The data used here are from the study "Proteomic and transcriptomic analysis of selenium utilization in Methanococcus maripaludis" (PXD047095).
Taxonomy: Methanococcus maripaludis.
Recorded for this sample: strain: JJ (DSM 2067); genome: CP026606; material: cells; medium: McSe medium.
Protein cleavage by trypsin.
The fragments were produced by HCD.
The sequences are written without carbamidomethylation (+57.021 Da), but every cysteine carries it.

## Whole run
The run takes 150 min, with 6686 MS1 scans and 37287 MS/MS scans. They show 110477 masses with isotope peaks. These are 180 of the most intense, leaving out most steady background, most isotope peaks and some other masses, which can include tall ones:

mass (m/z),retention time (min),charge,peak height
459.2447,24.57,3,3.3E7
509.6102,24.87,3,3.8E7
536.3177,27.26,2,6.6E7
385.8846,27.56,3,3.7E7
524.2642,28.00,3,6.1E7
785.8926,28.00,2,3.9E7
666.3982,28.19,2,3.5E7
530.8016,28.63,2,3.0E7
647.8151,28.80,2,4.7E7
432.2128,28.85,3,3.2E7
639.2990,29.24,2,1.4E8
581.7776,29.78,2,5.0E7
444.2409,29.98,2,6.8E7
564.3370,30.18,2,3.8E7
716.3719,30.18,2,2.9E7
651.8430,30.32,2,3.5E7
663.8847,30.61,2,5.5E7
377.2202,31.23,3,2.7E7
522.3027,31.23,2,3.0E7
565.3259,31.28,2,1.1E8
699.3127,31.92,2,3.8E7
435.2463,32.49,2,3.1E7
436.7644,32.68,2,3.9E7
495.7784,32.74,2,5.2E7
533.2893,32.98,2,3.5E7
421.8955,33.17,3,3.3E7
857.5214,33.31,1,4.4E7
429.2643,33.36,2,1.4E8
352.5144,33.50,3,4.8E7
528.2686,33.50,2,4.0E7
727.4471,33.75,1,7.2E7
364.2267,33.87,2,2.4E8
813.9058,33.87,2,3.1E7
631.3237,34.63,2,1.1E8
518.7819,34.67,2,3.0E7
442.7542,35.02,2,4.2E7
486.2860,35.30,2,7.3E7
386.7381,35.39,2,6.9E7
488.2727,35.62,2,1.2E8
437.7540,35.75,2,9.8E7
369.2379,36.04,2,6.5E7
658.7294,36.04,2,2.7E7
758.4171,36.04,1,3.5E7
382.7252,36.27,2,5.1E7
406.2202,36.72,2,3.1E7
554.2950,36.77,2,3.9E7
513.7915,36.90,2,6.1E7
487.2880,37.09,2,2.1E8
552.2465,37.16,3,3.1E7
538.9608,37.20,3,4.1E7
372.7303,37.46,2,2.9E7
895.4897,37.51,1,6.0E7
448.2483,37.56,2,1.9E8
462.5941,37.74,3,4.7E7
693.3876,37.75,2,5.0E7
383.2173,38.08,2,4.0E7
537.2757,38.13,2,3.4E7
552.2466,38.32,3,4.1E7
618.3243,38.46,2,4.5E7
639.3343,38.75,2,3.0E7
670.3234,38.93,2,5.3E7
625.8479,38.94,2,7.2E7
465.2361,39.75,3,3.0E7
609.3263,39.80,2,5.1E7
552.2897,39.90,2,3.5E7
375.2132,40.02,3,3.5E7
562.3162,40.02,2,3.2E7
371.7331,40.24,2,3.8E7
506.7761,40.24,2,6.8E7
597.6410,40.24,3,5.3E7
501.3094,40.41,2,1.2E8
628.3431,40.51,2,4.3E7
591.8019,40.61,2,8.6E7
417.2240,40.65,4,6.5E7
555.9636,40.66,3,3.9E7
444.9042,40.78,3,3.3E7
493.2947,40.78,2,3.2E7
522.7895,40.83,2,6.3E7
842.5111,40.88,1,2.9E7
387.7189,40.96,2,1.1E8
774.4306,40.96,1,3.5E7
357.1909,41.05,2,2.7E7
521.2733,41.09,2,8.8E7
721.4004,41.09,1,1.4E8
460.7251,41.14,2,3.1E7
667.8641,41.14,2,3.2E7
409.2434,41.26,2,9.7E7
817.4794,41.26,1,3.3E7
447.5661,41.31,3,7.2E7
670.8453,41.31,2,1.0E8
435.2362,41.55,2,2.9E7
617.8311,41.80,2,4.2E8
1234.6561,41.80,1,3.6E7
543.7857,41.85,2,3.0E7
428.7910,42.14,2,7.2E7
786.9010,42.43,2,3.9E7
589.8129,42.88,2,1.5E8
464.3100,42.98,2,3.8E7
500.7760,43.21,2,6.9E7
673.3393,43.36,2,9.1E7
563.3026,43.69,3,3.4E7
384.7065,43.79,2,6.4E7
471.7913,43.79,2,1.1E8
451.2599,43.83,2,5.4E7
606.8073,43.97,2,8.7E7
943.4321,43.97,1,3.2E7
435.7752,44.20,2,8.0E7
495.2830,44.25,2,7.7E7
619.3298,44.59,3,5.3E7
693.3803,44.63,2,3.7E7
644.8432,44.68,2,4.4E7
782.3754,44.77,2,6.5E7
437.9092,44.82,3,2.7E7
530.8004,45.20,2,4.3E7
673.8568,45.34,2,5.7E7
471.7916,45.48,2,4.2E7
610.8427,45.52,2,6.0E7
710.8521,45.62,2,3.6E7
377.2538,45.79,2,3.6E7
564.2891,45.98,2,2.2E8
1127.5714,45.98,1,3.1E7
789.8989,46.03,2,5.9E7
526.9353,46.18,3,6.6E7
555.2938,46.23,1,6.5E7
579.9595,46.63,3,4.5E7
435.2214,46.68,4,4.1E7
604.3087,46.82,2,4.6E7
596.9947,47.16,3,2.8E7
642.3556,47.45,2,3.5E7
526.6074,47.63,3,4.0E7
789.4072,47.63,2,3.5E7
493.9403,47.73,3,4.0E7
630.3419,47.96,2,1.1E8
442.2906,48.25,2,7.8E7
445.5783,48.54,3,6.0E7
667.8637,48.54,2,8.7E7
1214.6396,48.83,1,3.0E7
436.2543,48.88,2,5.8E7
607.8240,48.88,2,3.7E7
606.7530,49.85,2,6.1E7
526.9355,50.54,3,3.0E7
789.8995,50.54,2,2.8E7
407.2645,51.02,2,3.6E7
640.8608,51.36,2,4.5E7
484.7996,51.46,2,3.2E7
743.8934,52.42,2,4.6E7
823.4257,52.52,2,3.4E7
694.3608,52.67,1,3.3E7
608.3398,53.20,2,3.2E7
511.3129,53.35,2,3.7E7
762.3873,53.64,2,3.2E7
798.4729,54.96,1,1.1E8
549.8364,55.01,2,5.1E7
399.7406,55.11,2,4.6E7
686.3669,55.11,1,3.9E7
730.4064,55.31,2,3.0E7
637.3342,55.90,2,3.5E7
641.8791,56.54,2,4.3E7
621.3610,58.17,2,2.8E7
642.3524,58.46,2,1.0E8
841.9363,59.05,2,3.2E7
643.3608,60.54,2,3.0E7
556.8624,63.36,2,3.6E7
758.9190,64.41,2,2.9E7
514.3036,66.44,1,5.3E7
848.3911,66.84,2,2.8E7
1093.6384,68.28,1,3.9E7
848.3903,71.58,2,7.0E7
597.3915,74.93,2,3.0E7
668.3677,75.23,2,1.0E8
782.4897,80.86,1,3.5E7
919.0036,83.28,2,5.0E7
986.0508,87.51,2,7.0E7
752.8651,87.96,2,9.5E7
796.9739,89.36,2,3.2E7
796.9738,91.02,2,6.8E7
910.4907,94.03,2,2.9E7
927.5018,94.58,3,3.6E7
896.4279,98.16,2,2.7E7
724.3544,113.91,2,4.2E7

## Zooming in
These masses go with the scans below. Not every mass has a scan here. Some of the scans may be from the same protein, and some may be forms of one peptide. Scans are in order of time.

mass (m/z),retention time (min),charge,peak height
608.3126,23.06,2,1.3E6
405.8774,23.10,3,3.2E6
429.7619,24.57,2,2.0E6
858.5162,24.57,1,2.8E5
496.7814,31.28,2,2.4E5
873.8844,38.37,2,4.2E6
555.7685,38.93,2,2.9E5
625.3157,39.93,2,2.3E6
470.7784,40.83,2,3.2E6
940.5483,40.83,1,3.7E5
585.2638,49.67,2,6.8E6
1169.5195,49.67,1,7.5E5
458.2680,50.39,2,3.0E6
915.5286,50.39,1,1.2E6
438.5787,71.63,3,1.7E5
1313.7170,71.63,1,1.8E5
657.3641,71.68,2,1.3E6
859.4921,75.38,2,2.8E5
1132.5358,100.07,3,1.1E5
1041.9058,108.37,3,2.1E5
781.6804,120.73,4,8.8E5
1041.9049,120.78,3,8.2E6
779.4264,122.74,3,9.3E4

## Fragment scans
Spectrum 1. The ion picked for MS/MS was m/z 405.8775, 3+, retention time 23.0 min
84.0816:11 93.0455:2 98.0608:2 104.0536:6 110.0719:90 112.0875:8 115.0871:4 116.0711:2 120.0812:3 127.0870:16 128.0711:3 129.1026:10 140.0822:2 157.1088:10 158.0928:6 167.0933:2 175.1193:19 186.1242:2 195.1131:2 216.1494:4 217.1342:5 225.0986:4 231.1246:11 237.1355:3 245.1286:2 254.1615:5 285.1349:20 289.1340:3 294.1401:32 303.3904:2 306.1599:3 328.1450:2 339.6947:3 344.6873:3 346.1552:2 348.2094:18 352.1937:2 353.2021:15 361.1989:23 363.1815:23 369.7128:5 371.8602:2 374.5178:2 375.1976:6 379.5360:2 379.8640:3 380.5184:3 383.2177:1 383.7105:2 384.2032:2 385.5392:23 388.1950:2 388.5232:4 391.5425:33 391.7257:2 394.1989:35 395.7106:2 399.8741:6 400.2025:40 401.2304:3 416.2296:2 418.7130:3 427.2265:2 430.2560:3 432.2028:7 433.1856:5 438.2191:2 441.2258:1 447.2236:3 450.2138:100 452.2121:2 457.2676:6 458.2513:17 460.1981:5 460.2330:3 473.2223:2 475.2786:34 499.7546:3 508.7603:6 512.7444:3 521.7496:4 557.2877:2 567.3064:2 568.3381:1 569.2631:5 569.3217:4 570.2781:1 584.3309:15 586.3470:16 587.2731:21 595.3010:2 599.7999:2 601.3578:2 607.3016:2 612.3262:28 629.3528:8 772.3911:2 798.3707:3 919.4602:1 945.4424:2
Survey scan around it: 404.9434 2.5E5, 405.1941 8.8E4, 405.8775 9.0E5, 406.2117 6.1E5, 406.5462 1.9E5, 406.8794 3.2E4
Ion assignments:
175.1193 y1
306.1599 y2
363.1815 y3
450.2138 y4
587.2731 y5
294.1401 y5^2+
254.1615 b2
401.2304 b3
458.2513 b4
629.3528 b5
383.7105 b6^2+
427.2265 b7^2+
157.1088 y1-H2O
158.0928 y1-NH3
289.1340 y2-NH3
346.1552 y3-NH3
432.2028 y4-H2O
433.1856 y4-NH3
569.2631 y5-H2O
285.1349 y5-H2O^2+
798.3707 y7-NH3
945.4424 y8-NH3
473.2223 y8-NH3^2+
521.7496 y9-NH3^2+
237.1355 b2-NH3
383.2177 b3-H2O
384.2032 b3-NH3
441.2258 b4-NH3
612.3262 b5-NH3
375.1976 b6-NH3^2+
418.7130 b7-NH3^2+
447.2236 b8-NH3^2+
512.7444 b9-NH3^2+
430.2560 a4
601.3578 a5
399.8741 parent-H2O^3+
400.2025 parent-NH3^3+
217.1342 int. PF-CO
225.0986 int. HS
245.1286 int. PF
104.0536 Imm-M
110.0719 Imm-H
112.0875 Imm-R-NH3
120.0812 Imm-F
Peptide matches:
* RPFGK[Carbamyl]HSGMR, highly likely, 90%
Source protein: Large ribosomal subunit protein eL32 (rpl32e, Q6LXD6)

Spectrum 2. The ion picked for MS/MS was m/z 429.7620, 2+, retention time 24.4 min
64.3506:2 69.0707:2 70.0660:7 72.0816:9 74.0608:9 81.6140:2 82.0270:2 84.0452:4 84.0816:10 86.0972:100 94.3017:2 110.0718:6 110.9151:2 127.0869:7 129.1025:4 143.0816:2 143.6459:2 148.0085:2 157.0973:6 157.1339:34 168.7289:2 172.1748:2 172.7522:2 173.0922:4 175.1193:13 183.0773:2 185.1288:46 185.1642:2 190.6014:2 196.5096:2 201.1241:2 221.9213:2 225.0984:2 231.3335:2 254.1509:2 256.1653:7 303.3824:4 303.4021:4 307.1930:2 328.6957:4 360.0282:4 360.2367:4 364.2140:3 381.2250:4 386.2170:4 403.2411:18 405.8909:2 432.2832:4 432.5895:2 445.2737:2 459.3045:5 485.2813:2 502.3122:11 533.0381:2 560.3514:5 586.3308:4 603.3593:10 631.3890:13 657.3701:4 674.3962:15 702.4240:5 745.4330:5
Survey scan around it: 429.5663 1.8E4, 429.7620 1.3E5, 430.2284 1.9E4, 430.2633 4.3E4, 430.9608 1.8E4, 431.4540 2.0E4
Ion assignments:
175.1193 y1
403.2411 y3
502.3122 y4
603.3593 y5
674.3962 y6
745.4330 y7
185.1288 b2
256.1653 b3
386.2170 y3-NH3
485.2813 y4-NH3
586.3308 y5-NH3
657.3701 y6-NH3
328.6957 y6-H2O^2+
364.2140 y7-H2O^2+
157.1339 a2
129.1025 int. VG-CO
143.0816 int. AA
157.0973 int. VG
173.0922 int. AT
201.1241 int. TV
72.0816 Imm-V
74.0608 Imm-T
86.0972 Imm-L/I
Peptide matches:
* IAATVGK[Carbamyl]R, highly likely, 90%
Source protein: Large ribosomal subunit protein eL32 (rpl32e, Q6LXD6)

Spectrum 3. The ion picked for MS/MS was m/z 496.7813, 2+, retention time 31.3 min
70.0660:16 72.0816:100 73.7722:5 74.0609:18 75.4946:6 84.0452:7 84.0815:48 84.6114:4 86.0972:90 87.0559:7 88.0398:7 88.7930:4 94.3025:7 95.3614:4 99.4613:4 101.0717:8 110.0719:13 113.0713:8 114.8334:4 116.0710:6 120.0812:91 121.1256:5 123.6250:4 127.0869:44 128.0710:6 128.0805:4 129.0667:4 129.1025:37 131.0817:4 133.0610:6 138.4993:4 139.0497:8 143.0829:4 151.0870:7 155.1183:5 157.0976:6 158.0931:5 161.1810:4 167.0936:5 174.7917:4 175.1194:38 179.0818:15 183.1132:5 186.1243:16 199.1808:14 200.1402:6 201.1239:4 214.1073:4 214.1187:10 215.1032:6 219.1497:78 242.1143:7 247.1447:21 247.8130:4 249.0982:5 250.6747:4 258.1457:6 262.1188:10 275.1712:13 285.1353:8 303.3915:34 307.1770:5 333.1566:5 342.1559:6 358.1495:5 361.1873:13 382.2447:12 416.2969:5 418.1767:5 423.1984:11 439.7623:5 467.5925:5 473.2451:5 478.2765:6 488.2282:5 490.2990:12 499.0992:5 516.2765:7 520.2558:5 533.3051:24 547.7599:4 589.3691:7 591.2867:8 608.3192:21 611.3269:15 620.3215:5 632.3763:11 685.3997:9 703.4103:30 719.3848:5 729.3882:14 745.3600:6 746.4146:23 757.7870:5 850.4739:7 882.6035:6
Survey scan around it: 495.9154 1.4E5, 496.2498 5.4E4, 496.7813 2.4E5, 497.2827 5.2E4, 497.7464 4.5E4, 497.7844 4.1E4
Ion assignments:
275.1712 y2
533.3051 y4
632.3763 y5
746.4146 y6
247.1447 b2
361.1873 b3
129.1025 y1-H2O
258.1457 y2-NH3
516.2765 y4-NH3
729.3882 y6-NH3
219.1497 a2
72.0816 Imm-V
84.0452 Imm-Q-NH3
84.0815 Imm-K-NH3
87.0559 Imm-N
101.0717 Imm-Q
120.0812 Imm-F
Peptide matches:
* VFNVSK[Carbamyl]QK, about even, 50%
* anything else, about even, 50%
Source protein: Large ribosomal subunit protein eL32 (rpl32e, Q6LXD6), if the peptide is right

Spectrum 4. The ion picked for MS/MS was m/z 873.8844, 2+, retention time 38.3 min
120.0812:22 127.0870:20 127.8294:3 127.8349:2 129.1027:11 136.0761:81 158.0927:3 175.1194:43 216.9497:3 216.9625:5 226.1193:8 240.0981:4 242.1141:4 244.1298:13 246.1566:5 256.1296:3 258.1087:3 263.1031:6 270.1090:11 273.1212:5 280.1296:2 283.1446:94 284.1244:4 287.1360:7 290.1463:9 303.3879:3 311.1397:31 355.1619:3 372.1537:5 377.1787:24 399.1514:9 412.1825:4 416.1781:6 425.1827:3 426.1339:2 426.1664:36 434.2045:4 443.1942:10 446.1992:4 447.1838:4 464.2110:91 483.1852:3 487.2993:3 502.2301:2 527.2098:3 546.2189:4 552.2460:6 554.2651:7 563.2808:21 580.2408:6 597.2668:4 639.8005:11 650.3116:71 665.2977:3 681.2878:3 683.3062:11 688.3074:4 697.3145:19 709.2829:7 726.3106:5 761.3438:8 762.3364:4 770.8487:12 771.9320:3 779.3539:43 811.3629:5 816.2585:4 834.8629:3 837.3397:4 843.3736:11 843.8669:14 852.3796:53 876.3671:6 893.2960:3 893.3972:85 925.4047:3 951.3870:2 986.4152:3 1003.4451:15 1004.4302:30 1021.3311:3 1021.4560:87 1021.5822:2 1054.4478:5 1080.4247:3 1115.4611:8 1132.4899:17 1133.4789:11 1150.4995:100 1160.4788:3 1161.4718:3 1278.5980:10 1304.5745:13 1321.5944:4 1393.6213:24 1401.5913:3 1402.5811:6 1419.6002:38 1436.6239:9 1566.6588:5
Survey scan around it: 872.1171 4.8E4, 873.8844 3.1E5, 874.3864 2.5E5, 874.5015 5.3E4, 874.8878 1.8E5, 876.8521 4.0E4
Ion assignments:
175.1194 y1
290.1463 y2
377.1787 y3
464.2110 y4
563.2808 y5
650.3116 y6
779.3539 y7
893.3972 y8
1021.4560 y9
1150.4995 y10
1321.5944 y11
1436.6239 y12
311.1397 b2
426.1664 b3
597.2668 b4
726.3106 b5
158.0927 y1-NH3
273.1212 y2-NH3
446.1992 y4-H2O
447.1838 y4-NH3
761.3438 y7-H2O
876.3671 y8-NH3
1003.4451 y9-H2O
1004.4302 y9-NH3
502.2301 y9-H2O^2+
1132.4899 y10-H2O
1133.4789 y10-NH3
1304.5745 y11-NH3
1419.6002 y12-NH3
1566.6588 y13-NH3
580.2408 b4-NH3
709.2829 b5-NH3
837.3397 b6-NH3
951.3870 b7-NH3
1080.4247 b8-NH3
283.1446 a2
240.0981 int. EQ-H2O
258.1087 int. EQ
263.1031 int. FD
287.1360 int. DK[Carbamyl]
372.1537 int. EQN
416.1781 int. DK[Carbamyl]E
434.2045 int. FDK[Carbamyl]
120.0812 Imm-F
136.0761 Imm-Y
Peptide matches:
* YFDK[Carbamyl]EQNESVSSDR, more likely than not, 75%
* [Carbamyl]-YFDKEQNESVSSDR, less likely, 15%
Source protein: Carbamoyl phosphate synthase large chain (carB, A0A2L1CCX7)

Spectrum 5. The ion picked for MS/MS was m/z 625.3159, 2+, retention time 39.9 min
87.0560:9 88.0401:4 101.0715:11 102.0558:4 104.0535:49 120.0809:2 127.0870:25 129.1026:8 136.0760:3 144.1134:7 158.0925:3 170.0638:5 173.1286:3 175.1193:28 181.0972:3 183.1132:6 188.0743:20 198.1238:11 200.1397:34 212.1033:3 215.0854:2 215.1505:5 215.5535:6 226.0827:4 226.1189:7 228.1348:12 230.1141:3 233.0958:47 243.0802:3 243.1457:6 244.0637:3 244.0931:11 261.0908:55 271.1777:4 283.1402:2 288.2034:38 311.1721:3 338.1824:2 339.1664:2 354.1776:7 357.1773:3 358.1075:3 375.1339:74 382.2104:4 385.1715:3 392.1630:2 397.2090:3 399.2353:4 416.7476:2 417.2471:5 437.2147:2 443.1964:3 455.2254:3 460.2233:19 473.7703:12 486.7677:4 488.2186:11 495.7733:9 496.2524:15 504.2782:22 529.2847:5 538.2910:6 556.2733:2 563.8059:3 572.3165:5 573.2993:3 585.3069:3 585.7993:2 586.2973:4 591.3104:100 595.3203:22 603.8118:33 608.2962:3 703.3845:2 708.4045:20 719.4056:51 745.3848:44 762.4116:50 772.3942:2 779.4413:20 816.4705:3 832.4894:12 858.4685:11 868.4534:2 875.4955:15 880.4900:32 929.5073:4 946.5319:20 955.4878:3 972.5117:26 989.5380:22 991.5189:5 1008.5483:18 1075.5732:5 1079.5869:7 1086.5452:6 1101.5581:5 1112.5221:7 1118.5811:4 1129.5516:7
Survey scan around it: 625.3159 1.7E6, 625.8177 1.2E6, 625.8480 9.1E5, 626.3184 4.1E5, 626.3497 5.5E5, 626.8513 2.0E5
Ion assignments:
175.1193 y1
288.2034 y2
417.2471 y3
504.2782 y4
591.3104 y5
762.4116 y6
875.4955 y7
989.5380 y8
1118.5811 y9
261.0908 b2
375.1339 b3
488.2186 b4
158.0925 y1-NH3
271.1777 y2-NH3
399.2353 y3-H2O
573.2993 y5-H2O
745.3848 y6-NH3
858.4685 y7-NH3
972.5117 y8-NH3
1101.5581 y9-NH3
243.0802 b2-H2O
358.1075 b3-NH3
233.0958 a2
460.2233 a4
200.1397 int. NI-CO
226.0827 int. EN-H2O
228.1348 int. NI
244.0931 int. EN
339.1664 int. ENI-H2O
357.1773 int. ENI
87.0560 Imm-N
102.0558 Imm-E
104.0535 Imm-M
Peptide matches:
* MENIK[Carbamyl]SSEIR, highly likely, 90%
Source protein: 2-aminoadipate transaminase (HNP85_001531, A0A8T4H1G5)

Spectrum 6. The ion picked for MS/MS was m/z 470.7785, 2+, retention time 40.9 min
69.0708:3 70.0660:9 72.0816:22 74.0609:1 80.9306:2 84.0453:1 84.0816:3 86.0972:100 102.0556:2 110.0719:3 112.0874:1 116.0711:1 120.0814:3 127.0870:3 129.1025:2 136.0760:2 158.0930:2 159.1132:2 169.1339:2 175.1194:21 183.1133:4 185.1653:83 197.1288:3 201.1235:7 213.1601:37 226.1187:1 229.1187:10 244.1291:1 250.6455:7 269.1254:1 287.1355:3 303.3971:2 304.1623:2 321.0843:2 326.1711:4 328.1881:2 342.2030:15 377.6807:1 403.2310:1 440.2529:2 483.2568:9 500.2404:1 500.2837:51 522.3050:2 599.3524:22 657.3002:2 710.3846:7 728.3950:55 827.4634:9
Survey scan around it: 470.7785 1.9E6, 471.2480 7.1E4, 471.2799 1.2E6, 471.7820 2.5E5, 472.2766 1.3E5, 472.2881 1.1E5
Ion assignments:
175.1194 y1
304.1623 y2
403.2310 y3
500.2837 y4
250.6455 y4^2+
599.3524 y5
728.3950 y6
827.4634 y7
213.1601 b2
342.2030 b3
158.0930 y1-NH3
287.1355 y2-NH3
483.2568 y4-NH3
710.3846 y6-H2O
185.1653 a2
169.1339 int. VP-CO
197.1288 int. VP
201.1235 int. VE-CO
229.1187 int. VE
326.1711 int. EVP
328.1881 int. VEV
70.0660 Imm-P
72.0816 Imm-V
84.0453 Imm-E-H2O
86.0972 Imm-L/I
102.0556 Imm-E
112.0874 Imm-R-NH3
Peptide matches:
* IVEVPVER, almost certain, 99%
Source protein: Uncharacterized protein (MMJJ_02240, A0A2L1C8L3)

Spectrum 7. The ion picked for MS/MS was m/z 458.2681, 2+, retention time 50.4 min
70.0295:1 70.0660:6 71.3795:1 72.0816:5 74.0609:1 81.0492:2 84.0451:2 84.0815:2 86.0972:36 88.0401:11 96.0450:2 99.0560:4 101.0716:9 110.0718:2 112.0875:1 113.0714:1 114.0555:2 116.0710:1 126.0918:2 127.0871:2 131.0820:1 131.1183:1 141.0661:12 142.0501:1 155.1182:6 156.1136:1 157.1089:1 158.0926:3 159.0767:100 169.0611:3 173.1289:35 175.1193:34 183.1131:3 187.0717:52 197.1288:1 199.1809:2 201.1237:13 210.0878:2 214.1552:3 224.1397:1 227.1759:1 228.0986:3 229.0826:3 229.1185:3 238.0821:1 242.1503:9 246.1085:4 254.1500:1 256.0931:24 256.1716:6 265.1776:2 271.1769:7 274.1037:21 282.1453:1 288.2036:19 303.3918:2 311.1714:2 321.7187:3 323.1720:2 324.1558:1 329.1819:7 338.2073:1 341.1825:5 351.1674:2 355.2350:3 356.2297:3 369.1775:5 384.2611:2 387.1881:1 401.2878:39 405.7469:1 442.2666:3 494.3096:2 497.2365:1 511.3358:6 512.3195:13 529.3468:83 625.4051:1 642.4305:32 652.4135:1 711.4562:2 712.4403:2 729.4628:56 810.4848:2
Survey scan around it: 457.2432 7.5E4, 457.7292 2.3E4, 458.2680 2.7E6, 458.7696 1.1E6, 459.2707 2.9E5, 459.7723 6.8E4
Ion assignments:
175.1193 y1
288.2036 y2
401.2878 y3
529.3468 y4
265.1776 y4^2+
642.4305 y5
321.7187 y5^2+
729.4628 y6
187.0717 b2
274.1037 b3
387.1881 b4
157.1089 y1-H2O
158.0926 y1-NH3
271.1769 y2-NH3
384.2611 y3-NH3
511.3358 y4-H2O
512.3195 y4-NH3
625.4051 y5-NH3
711.4562 y6-H2O
712.4403 y6-NH3
356.2297 y6-H2O^2+
169.0611 b2-H2O
256.0931 b3-H2O
369.1775 b4-H2O
497.2365 b5-H2O
88.0401 a1
159.0767 a2
246.1085 a3
173.1289 int. SL-CO
183.1131 int. SL-H2O
199.1809 int. II-CO
201.1237 int. SL
214.1552 int. LQ-CO
227.1759 int. II
242.1503 int. LQ
311.1714 int. SLQ-H2O
329.1819 int. SLQ
355.2350 int. LQI
442.2666 int. SLQI
84.0451 Imm-Q-NH3
86.0972 Imm-L/I
101.0716 Imm-Q
112.0875 Imm-R-NH3
Peptide matches:
* DASLQIIR, almost certain, 99%
Source protein: Carbamoyl phosphate synthase large chain (carB, A0A2L1CCX7)

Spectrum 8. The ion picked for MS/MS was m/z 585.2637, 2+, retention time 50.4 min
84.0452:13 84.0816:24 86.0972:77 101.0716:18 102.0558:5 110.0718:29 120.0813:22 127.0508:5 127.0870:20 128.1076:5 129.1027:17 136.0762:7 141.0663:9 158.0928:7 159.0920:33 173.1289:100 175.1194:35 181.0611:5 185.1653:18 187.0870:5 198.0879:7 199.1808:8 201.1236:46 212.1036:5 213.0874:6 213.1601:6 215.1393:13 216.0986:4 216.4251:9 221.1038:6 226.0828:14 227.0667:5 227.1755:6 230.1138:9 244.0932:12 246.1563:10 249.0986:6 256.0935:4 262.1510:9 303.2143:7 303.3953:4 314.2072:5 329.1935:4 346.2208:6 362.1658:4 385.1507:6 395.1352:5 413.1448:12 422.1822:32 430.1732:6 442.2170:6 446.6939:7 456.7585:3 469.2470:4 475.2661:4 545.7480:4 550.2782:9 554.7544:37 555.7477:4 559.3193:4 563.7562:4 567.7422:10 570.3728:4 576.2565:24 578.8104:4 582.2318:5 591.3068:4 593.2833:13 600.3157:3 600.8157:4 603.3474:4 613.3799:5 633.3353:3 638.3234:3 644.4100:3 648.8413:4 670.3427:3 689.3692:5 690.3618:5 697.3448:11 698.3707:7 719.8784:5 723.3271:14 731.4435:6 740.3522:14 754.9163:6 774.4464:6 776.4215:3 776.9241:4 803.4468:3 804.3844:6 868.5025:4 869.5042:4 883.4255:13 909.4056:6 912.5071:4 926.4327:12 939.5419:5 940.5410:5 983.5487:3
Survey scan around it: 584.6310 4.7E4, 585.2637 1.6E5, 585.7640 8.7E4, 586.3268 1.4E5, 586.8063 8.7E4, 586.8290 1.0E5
Ion assignments:
175.1194 y1
262.1510 y2
422.1822 y3
593.2833 y4
740.3522 y5
926.4327 y6
244.0932 b2
430.1732 b3
158.0928 y1-NH3
723.3271 y5-NH3
362.1658 y5-NH3^2+
909.4056 y6-NH3
226.0828 b2-H2O
227.0667 b2-NH3
413.1448 b3-NH3
101.0716 a1
216.0986 a2
576.2565 parent-H2O^2+
84.0452 Imm-Q-NH3
120.0813 Imm-F
159.0920 Imm-W
Peptide matches:
* QDWFK[Carbamyl]CSR, highly likely, 90%
Source protein: Large ribosomal subunit protein eL32 (rpl32e, Q6LXD6)

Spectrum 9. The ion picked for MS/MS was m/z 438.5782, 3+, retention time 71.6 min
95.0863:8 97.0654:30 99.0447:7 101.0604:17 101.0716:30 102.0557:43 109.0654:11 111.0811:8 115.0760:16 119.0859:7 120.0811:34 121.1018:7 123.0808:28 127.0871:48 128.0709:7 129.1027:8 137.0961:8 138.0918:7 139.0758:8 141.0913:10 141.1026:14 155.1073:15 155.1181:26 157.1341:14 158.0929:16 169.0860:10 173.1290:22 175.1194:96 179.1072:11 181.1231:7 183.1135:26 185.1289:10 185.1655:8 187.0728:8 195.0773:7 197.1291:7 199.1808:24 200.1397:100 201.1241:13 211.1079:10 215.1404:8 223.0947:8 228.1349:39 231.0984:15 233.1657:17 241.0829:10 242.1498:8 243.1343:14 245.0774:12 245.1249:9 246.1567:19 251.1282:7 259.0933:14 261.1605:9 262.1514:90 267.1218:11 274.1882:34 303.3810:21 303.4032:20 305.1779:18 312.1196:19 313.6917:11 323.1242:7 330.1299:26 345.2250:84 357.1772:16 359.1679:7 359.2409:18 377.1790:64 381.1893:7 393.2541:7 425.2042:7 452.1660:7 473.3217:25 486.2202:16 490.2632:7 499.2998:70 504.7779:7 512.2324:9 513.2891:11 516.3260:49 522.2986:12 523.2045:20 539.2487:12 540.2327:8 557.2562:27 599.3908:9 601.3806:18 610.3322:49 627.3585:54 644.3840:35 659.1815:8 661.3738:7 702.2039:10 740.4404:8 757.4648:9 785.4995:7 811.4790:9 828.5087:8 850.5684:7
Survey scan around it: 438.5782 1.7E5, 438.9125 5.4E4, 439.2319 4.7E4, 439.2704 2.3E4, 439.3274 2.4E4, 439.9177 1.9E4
Ion assignments:
175.1194 y1
274.1882 y2
345.2250 y3
516.3260 y4
644.3840 y5
757.4648 y6
828.5087 y7
228.1349 b2
357.1772 b3
486.2202 b4
557.2562 b5
158.0929 y1-NH3
499.2998 y4-NH3
627.3585 y5-NH3
740.4404 y6-NH3
811.4790 y7-NH3
211.1079 b2-NH3
539.2487 b5-H2O
540.2327 b5-NH3
200.1397 a2
312.1196 int. EEA-H2O
330.1299 int. EEA
101.0716 Imm-Q
102.0557 Imm-E
Peptide matches:
* NLEEALQK[Carbamyl]AVR, highly likely, 90%
Source protein: Carbamoyl phosphate synthase large chain (carB, A0A2L1CCX7)

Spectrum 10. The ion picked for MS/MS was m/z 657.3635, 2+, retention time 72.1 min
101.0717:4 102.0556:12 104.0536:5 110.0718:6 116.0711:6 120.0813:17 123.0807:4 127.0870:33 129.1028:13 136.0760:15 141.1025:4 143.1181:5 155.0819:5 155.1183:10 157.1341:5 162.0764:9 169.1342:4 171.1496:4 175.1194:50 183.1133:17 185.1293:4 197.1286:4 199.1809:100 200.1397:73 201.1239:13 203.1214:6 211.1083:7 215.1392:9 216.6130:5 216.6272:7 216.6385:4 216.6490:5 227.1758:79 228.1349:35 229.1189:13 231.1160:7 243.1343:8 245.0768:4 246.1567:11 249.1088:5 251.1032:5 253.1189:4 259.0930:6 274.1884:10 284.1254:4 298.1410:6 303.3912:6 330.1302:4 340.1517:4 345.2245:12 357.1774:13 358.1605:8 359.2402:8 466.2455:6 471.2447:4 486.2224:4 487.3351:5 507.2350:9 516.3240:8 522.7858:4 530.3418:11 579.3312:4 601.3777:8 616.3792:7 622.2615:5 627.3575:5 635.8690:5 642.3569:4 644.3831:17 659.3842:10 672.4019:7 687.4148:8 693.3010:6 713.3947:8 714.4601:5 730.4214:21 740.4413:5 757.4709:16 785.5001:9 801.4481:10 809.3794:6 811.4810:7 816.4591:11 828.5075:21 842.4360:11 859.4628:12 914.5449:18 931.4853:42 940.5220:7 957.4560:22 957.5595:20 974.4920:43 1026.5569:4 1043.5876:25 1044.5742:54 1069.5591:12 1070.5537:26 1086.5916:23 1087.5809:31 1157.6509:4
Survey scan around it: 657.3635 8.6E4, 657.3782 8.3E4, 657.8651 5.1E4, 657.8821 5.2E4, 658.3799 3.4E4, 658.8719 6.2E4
The same neutral mass as scan 9, in a different charge state and at about the same time. Shared peaks include that scan's b4, y1, y2, y3, y4, y5, y6 and y7.
Ion assignments:
175.1194 y1
274.1884 y2
345.2245 y3
516.3240 y4
644.3831 y5
757.4709 y6
828.5075 y7
1086.5916 y9
228.1349 b2
357.1774 b3
486.2224 b4
627.3575 y5-NH3
740.4413 y6-NH3
811.4810 y7-NH3
940.5220 y8-NH3
1069.5591 y9-NH3
211.1083 b2-NH3
340.1517 b3-NH3
200.1397 a2
330.1302 int. EEA
101.0717 Imm-Q
102.0556 Imm-E
Peptide matches:
* NLEEALQK[Carbamyl]AVR, highly likely, 90%
Source protein: Carbamoyl phosphate synthase large chain (carB, A0A2L1CCX7)

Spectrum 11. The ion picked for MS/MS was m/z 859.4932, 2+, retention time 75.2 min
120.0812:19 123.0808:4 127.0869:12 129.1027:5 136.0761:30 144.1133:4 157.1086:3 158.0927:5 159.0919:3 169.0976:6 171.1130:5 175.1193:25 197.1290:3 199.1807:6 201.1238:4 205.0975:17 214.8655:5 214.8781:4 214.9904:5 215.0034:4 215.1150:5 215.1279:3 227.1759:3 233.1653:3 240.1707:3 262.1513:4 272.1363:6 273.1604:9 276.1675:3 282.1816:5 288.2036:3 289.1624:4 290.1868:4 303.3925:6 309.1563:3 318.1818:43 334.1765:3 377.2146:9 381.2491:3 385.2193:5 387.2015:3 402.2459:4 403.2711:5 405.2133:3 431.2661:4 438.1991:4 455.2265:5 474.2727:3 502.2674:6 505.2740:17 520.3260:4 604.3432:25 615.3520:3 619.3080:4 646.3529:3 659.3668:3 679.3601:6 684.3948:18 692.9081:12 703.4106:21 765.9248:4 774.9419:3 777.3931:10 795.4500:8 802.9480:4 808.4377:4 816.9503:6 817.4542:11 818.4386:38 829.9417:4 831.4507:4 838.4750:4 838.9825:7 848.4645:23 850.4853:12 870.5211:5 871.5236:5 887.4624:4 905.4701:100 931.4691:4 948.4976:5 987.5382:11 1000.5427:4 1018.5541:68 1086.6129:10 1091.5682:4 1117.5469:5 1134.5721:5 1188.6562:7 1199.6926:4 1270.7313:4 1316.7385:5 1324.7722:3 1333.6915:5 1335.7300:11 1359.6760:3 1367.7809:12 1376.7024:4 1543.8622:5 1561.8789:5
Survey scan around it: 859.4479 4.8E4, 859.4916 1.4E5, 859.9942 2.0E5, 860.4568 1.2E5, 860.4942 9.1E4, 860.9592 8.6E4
Ion assignments:
175.1193 y1
289.1624 y3
402.2459 y4
848.4645 y8
692.9081 y13^2+
802.9480 y15^2+
171.1130 b2
334.1765 b3
502.2674 b5
615.3520 b6
870.5211 b8
1316.7385 b12
1543.8622 b15
157.1086 y1-H2O
158.0927 y1-NH3
215.1150 y2-NH3
272.1363 y3-NH3
385.2193 y4-NH3
987.5382 y9-NH3
1086.6129 y10-NH3
1199.6926 y11-NH3
1270.7313 y12-NH3
1367.7809 y13-NH3
684.3948 y13-NH3^2+
765.9248 y14-NH3^2+
474.2727 a5
850.4853 parent-H2O^2+
282.1816 int. PAL
381.2491 int. PALV
136.0761 Imm-Y
871.5236 b8 isotope
Peptide matches:
* IGYPALVRPSYVLGGR, almost certain, 99%
Source protein: Carbamoyl phosphate synthase large chain (carB, A0A2L1CCX7)

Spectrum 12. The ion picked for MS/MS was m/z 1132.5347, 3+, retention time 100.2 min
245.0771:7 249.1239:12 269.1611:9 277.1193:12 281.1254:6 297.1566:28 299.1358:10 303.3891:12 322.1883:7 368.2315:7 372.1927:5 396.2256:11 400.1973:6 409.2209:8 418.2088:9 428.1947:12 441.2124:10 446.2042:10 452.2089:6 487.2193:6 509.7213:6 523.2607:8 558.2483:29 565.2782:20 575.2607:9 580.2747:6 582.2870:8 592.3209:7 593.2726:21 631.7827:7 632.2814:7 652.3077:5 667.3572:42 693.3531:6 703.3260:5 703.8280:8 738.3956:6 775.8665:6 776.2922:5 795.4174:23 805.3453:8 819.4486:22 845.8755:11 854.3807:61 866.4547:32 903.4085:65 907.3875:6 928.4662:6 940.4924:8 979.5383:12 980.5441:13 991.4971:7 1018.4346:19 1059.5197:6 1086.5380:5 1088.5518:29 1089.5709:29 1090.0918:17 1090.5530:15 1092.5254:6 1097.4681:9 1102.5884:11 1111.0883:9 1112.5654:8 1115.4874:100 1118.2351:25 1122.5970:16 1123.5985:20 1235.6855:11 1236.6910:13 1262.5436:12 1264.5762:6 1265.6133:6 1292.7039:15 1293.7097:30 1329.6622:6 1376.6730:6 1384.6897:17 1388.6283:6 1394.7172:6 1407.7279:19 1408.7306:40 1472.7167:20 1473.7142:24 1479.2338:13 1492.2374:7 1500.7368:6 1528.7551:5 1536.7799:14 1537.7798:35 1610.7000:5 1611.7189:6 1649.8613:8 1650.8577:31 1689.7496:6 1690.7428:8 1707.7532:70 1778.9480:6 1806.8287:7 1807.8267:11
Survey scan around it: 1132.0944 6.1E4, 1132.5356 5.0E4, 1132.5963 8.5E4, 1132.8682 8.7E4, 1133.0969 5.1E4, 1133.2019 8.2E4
Ion assignments: none
Peptide matches: no peptide assigned

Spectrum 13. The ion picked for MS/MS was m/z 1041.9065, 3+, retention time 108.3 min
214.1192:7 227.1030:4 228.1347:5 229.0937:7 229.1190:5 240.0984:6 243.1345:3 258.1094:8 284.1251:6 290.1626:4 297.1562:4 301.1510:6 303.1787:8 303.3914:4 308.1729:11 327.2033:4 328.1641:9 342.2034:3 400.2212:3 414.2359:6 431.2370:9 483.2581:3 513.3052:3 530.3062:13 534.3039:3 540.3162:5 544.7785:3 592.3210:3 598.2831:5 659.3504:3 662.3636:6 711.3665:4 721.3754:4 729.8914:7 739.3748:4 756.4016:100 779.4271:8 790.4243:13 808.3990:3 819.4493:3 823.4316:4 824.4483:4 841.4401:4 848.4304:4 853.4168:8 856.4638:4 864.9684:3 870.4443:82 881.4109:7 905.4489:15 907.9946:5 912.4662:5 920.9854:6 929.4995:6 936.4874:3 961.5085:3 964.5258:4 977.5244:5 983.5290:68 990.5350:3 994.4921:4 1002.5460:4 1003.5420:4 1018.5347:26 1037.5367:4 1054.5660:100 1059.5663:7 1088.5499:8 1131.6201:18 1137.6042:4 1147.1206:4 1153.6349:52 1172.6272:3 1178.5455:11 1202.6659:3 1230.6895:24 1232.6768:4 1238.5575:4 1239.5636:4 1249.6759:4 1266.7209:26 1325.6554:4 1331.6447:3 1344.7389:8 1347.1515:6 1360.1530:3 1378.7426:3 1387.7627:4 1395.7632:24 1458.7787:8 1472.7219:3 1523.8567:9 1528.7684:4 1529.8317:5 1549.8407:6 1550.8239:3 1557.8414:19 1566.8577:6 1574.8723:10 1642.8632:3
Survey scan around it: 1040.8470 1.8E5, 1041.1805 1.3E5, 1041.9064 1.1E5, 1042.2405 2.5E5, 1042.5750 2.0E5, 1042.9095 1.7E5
Ion assignments: none
Peptide matches: no peptide assigned

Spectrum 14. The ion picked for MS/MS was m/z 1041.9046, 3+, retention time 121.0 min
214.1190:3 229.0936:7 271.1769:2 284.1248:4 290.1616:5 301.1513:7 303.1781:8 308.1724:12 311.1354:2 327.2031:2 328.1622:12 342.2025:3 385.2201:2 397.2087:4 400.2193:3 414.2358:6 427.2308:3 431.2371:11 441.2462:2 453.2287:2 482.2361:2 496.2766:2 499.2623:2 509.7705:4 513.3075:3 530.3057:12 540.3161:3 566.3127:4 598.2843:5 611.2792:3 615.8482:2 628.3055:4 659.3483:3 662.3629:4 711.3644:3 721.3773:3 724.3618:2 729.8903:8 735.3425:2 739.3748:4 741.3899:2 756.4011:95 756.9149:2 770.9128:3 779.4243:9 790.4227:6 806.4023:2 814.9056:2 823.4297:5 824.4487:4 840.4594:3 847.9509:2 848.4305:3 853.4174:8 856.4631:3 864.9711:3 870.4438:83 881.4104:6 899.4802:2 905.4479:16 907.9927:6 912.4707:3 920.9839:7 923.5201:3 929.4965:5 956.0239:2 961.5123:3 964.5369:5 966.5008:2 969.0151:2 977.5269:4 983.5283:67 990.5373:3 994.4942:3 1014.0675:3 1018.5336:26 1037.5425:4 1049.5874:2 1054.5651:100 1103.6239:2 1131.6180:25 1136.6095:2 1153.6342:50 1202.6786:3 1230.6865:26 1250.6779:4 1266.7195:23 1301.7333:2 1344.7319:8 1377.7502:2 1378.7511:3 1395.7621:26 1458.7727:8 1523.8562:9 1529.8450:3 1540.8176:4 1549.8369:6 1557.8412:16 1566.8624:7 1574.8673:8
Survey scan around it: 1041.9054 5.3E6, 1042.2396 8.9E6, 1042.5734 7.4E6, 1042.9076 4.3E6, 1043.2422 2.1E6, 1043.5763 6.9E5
Ion assignments:
303.1781 y3
431.2371 y4
530.3057 y5
659.3483 y6
756.4011 y7
870.4438 y8
983.5283 y9
1054.5651 y10
1153.6342 y11
1266.7195 y12
1395.7621 y13
1566.8624 y14
308.1724 b3
662.3629 b7
790.4227 b8
905.4479 b9
453.2287 b9^2+
1018.5336 b10
509.7705 b10^2+
1131.6180 b11
566.3127 b11^2+
1230.6865 b12
615.8482 b12^2+
1344.7319 b13
1458.7727 b14
729.8903 b14^2+
1557.8412 b15
779.4243 b15^2+
864.9711 b16^2+
929.4965 b17^2+
739.3748 y7-NH3
853.4174 y8-NH3
966.5008 y9-NH3
1037.5425 y10-NH3
1136.6095 y11-NH3
1377.7502 y13-H2O
1549.8369 y14-NH3
290.1616 b3-H2O
721.3773 b14-NH3^2+
1540.8176 b15-NH3
770.9128 b15-NH3^2+
856.4631 b16-NH3^2+
920.9839 b17-NH3^2+
977.5269 b18-NH3^2+
990.5373 a10
1103.6239 a11
1529.8450 a15
214.1190 int. VN
229.0936 int. NN
271.1769 int. VK[Carbamyl]
301.1513 int. K[Carbamyl]E
327.2031 int. LVN
328.1622 int. VNN
342.2025 int. DIL
385.2201 int. NVK[Carbamyl]
400.2193 int. VK[Carbamyl]E
414.2358 int. K[Carbamyl]EL
427.2308 int. VNNV
441.2462 int. LVNN
499.2623 int. NNVK[Carbamyl]
513.3075 int. VK[Carbamyl]EL
598.2843 int. PSGLQD
1378.7511 y13-H2O isotope
Peptide matches:
* GLHPSGLQDILVNNVK[Carbamyl]ELVALNPEVQGAR, highly likely, 90%
Source protein: Large ribosomal subunit protein eL32 (rpl32e, Q6LXD6)

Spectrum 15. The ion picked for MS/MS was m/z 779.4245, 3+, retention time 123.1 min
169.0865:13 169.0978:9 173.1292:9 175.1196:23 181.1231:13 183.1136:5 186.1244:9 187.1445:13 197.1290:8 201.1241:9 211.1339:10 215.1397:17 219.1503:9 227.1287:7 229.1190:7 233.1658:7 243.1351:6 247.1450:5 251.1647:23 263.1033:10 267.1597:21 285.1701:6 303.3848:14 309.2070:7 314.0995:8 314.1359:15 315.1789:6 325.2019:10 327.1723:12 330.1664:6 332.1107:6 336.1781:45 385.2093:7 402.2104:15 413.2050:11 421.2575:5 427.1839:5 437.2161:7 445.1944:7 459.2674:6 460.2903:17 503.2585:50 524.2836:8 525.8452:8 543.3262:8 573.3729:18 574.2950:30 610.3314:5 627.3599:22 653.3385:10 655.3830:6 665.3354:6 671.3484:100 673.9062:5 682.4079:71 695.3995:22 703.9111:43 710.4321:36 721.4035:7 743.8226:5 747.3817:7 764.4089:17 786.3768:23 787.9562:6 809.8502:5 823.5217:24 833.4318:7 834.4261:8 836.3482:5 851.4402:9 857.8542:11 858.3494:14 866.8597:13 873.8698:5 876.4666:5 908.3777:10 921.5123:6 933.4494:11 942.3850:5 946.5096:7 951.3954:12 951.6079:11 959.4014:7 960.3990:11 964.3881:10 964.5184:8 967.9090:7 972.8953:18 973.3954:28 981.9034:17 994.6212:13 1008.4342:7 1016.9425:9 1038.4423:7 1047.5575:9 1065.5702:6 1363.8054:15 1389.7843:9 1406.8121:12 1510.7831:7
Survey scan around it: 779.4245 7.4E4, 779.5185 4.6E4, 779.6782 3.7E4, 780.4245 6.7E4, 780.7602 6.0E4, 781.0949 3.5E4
Ion assignments: none
Peptide matches: none found

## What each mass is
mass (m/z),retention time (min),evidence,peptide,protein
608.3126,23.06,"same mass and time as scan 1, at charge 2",RPFGK[Carbamyl]HSGMR,rpl32e
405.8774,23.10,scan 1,RPFGK[Carbamyl]HSGMR,rpl32e
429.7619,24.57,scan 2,IAATVGK[Carbamyl]R,rpl32e
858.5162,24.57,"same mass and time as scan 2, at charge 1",IAATVGK[Carbamyl]R,rpl32e
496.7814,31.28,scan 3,VFNVSK[Carbamyl]QK (only a guess),"rpl32e, if the peptide is right"
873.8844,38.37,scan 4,YFDK[Carbamyl]EQNESVSSDR (site uncertain),carB
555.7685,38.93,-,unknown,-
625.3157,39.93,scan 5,MENIK[Carbamyl]SSEIR,2-aminoadipate transaminase (A0A8T4H1G5)
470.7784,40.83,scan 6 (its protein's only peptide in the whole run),IVEVPVER,Uncharacterized protein (A0A2L1C8L3) (rests on one peptide)
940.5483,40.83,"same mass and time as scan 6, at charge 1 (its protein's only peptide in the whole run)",IVEVPVER,Uncharacterized protein (A0A2L1C8L3) (rests on one peptide)
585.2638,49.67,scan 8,QDWFK[Carbamyl]CSR,rpl32e
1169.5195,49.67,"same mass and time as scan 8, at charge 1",QDWFK[Carbamyl]CSR,rpl32e
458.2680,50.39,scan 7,DASLQIIR,carB
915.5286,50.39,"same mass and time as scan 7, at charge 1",DASLQIIR,carB
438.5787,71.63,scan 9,NLEEALQK[Carbamyl]AVR,carB
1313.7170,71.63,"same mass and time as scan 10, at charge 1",NLEEALQK[Carbamyl]AVR,carB
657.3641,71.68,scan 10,NLEEALQK[Carbamyl]AVR,carB
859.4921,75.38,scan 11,IGYPALVRPSYVLGGR,carB
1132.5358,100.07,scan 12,unknown,-
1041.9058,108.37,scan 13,unknown,-
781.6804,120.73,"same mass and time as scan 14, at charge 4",GLHPSGLQDILVNNVK[Carbamyl]ELVALNPEVQGAR,rpl32e
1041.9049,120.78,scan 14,GLHPSGLQDILVNNVK[Carbamyl]ELVALNPEVQGAR,rpl32e
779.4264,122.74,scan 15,unknown,-

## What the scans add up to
- Scans 1, 2, 8 and 14: 4 peptides of Large ribosomal subunit protein eL32 (rpl32e, Q6LXD6). These scans cover residues 24-31, 38-47 and 69-105 of its 135 residues. Scan 3 may belong here too.
- Scans 4, 7, 9, 10 and 11: 4 peptides of Carbamoyl phosphate synthase large chain (carB, A0A2L1CCX7). These scans cover residues 265-272, 387-397, 550-563 and 716-731 of its 1081 residues.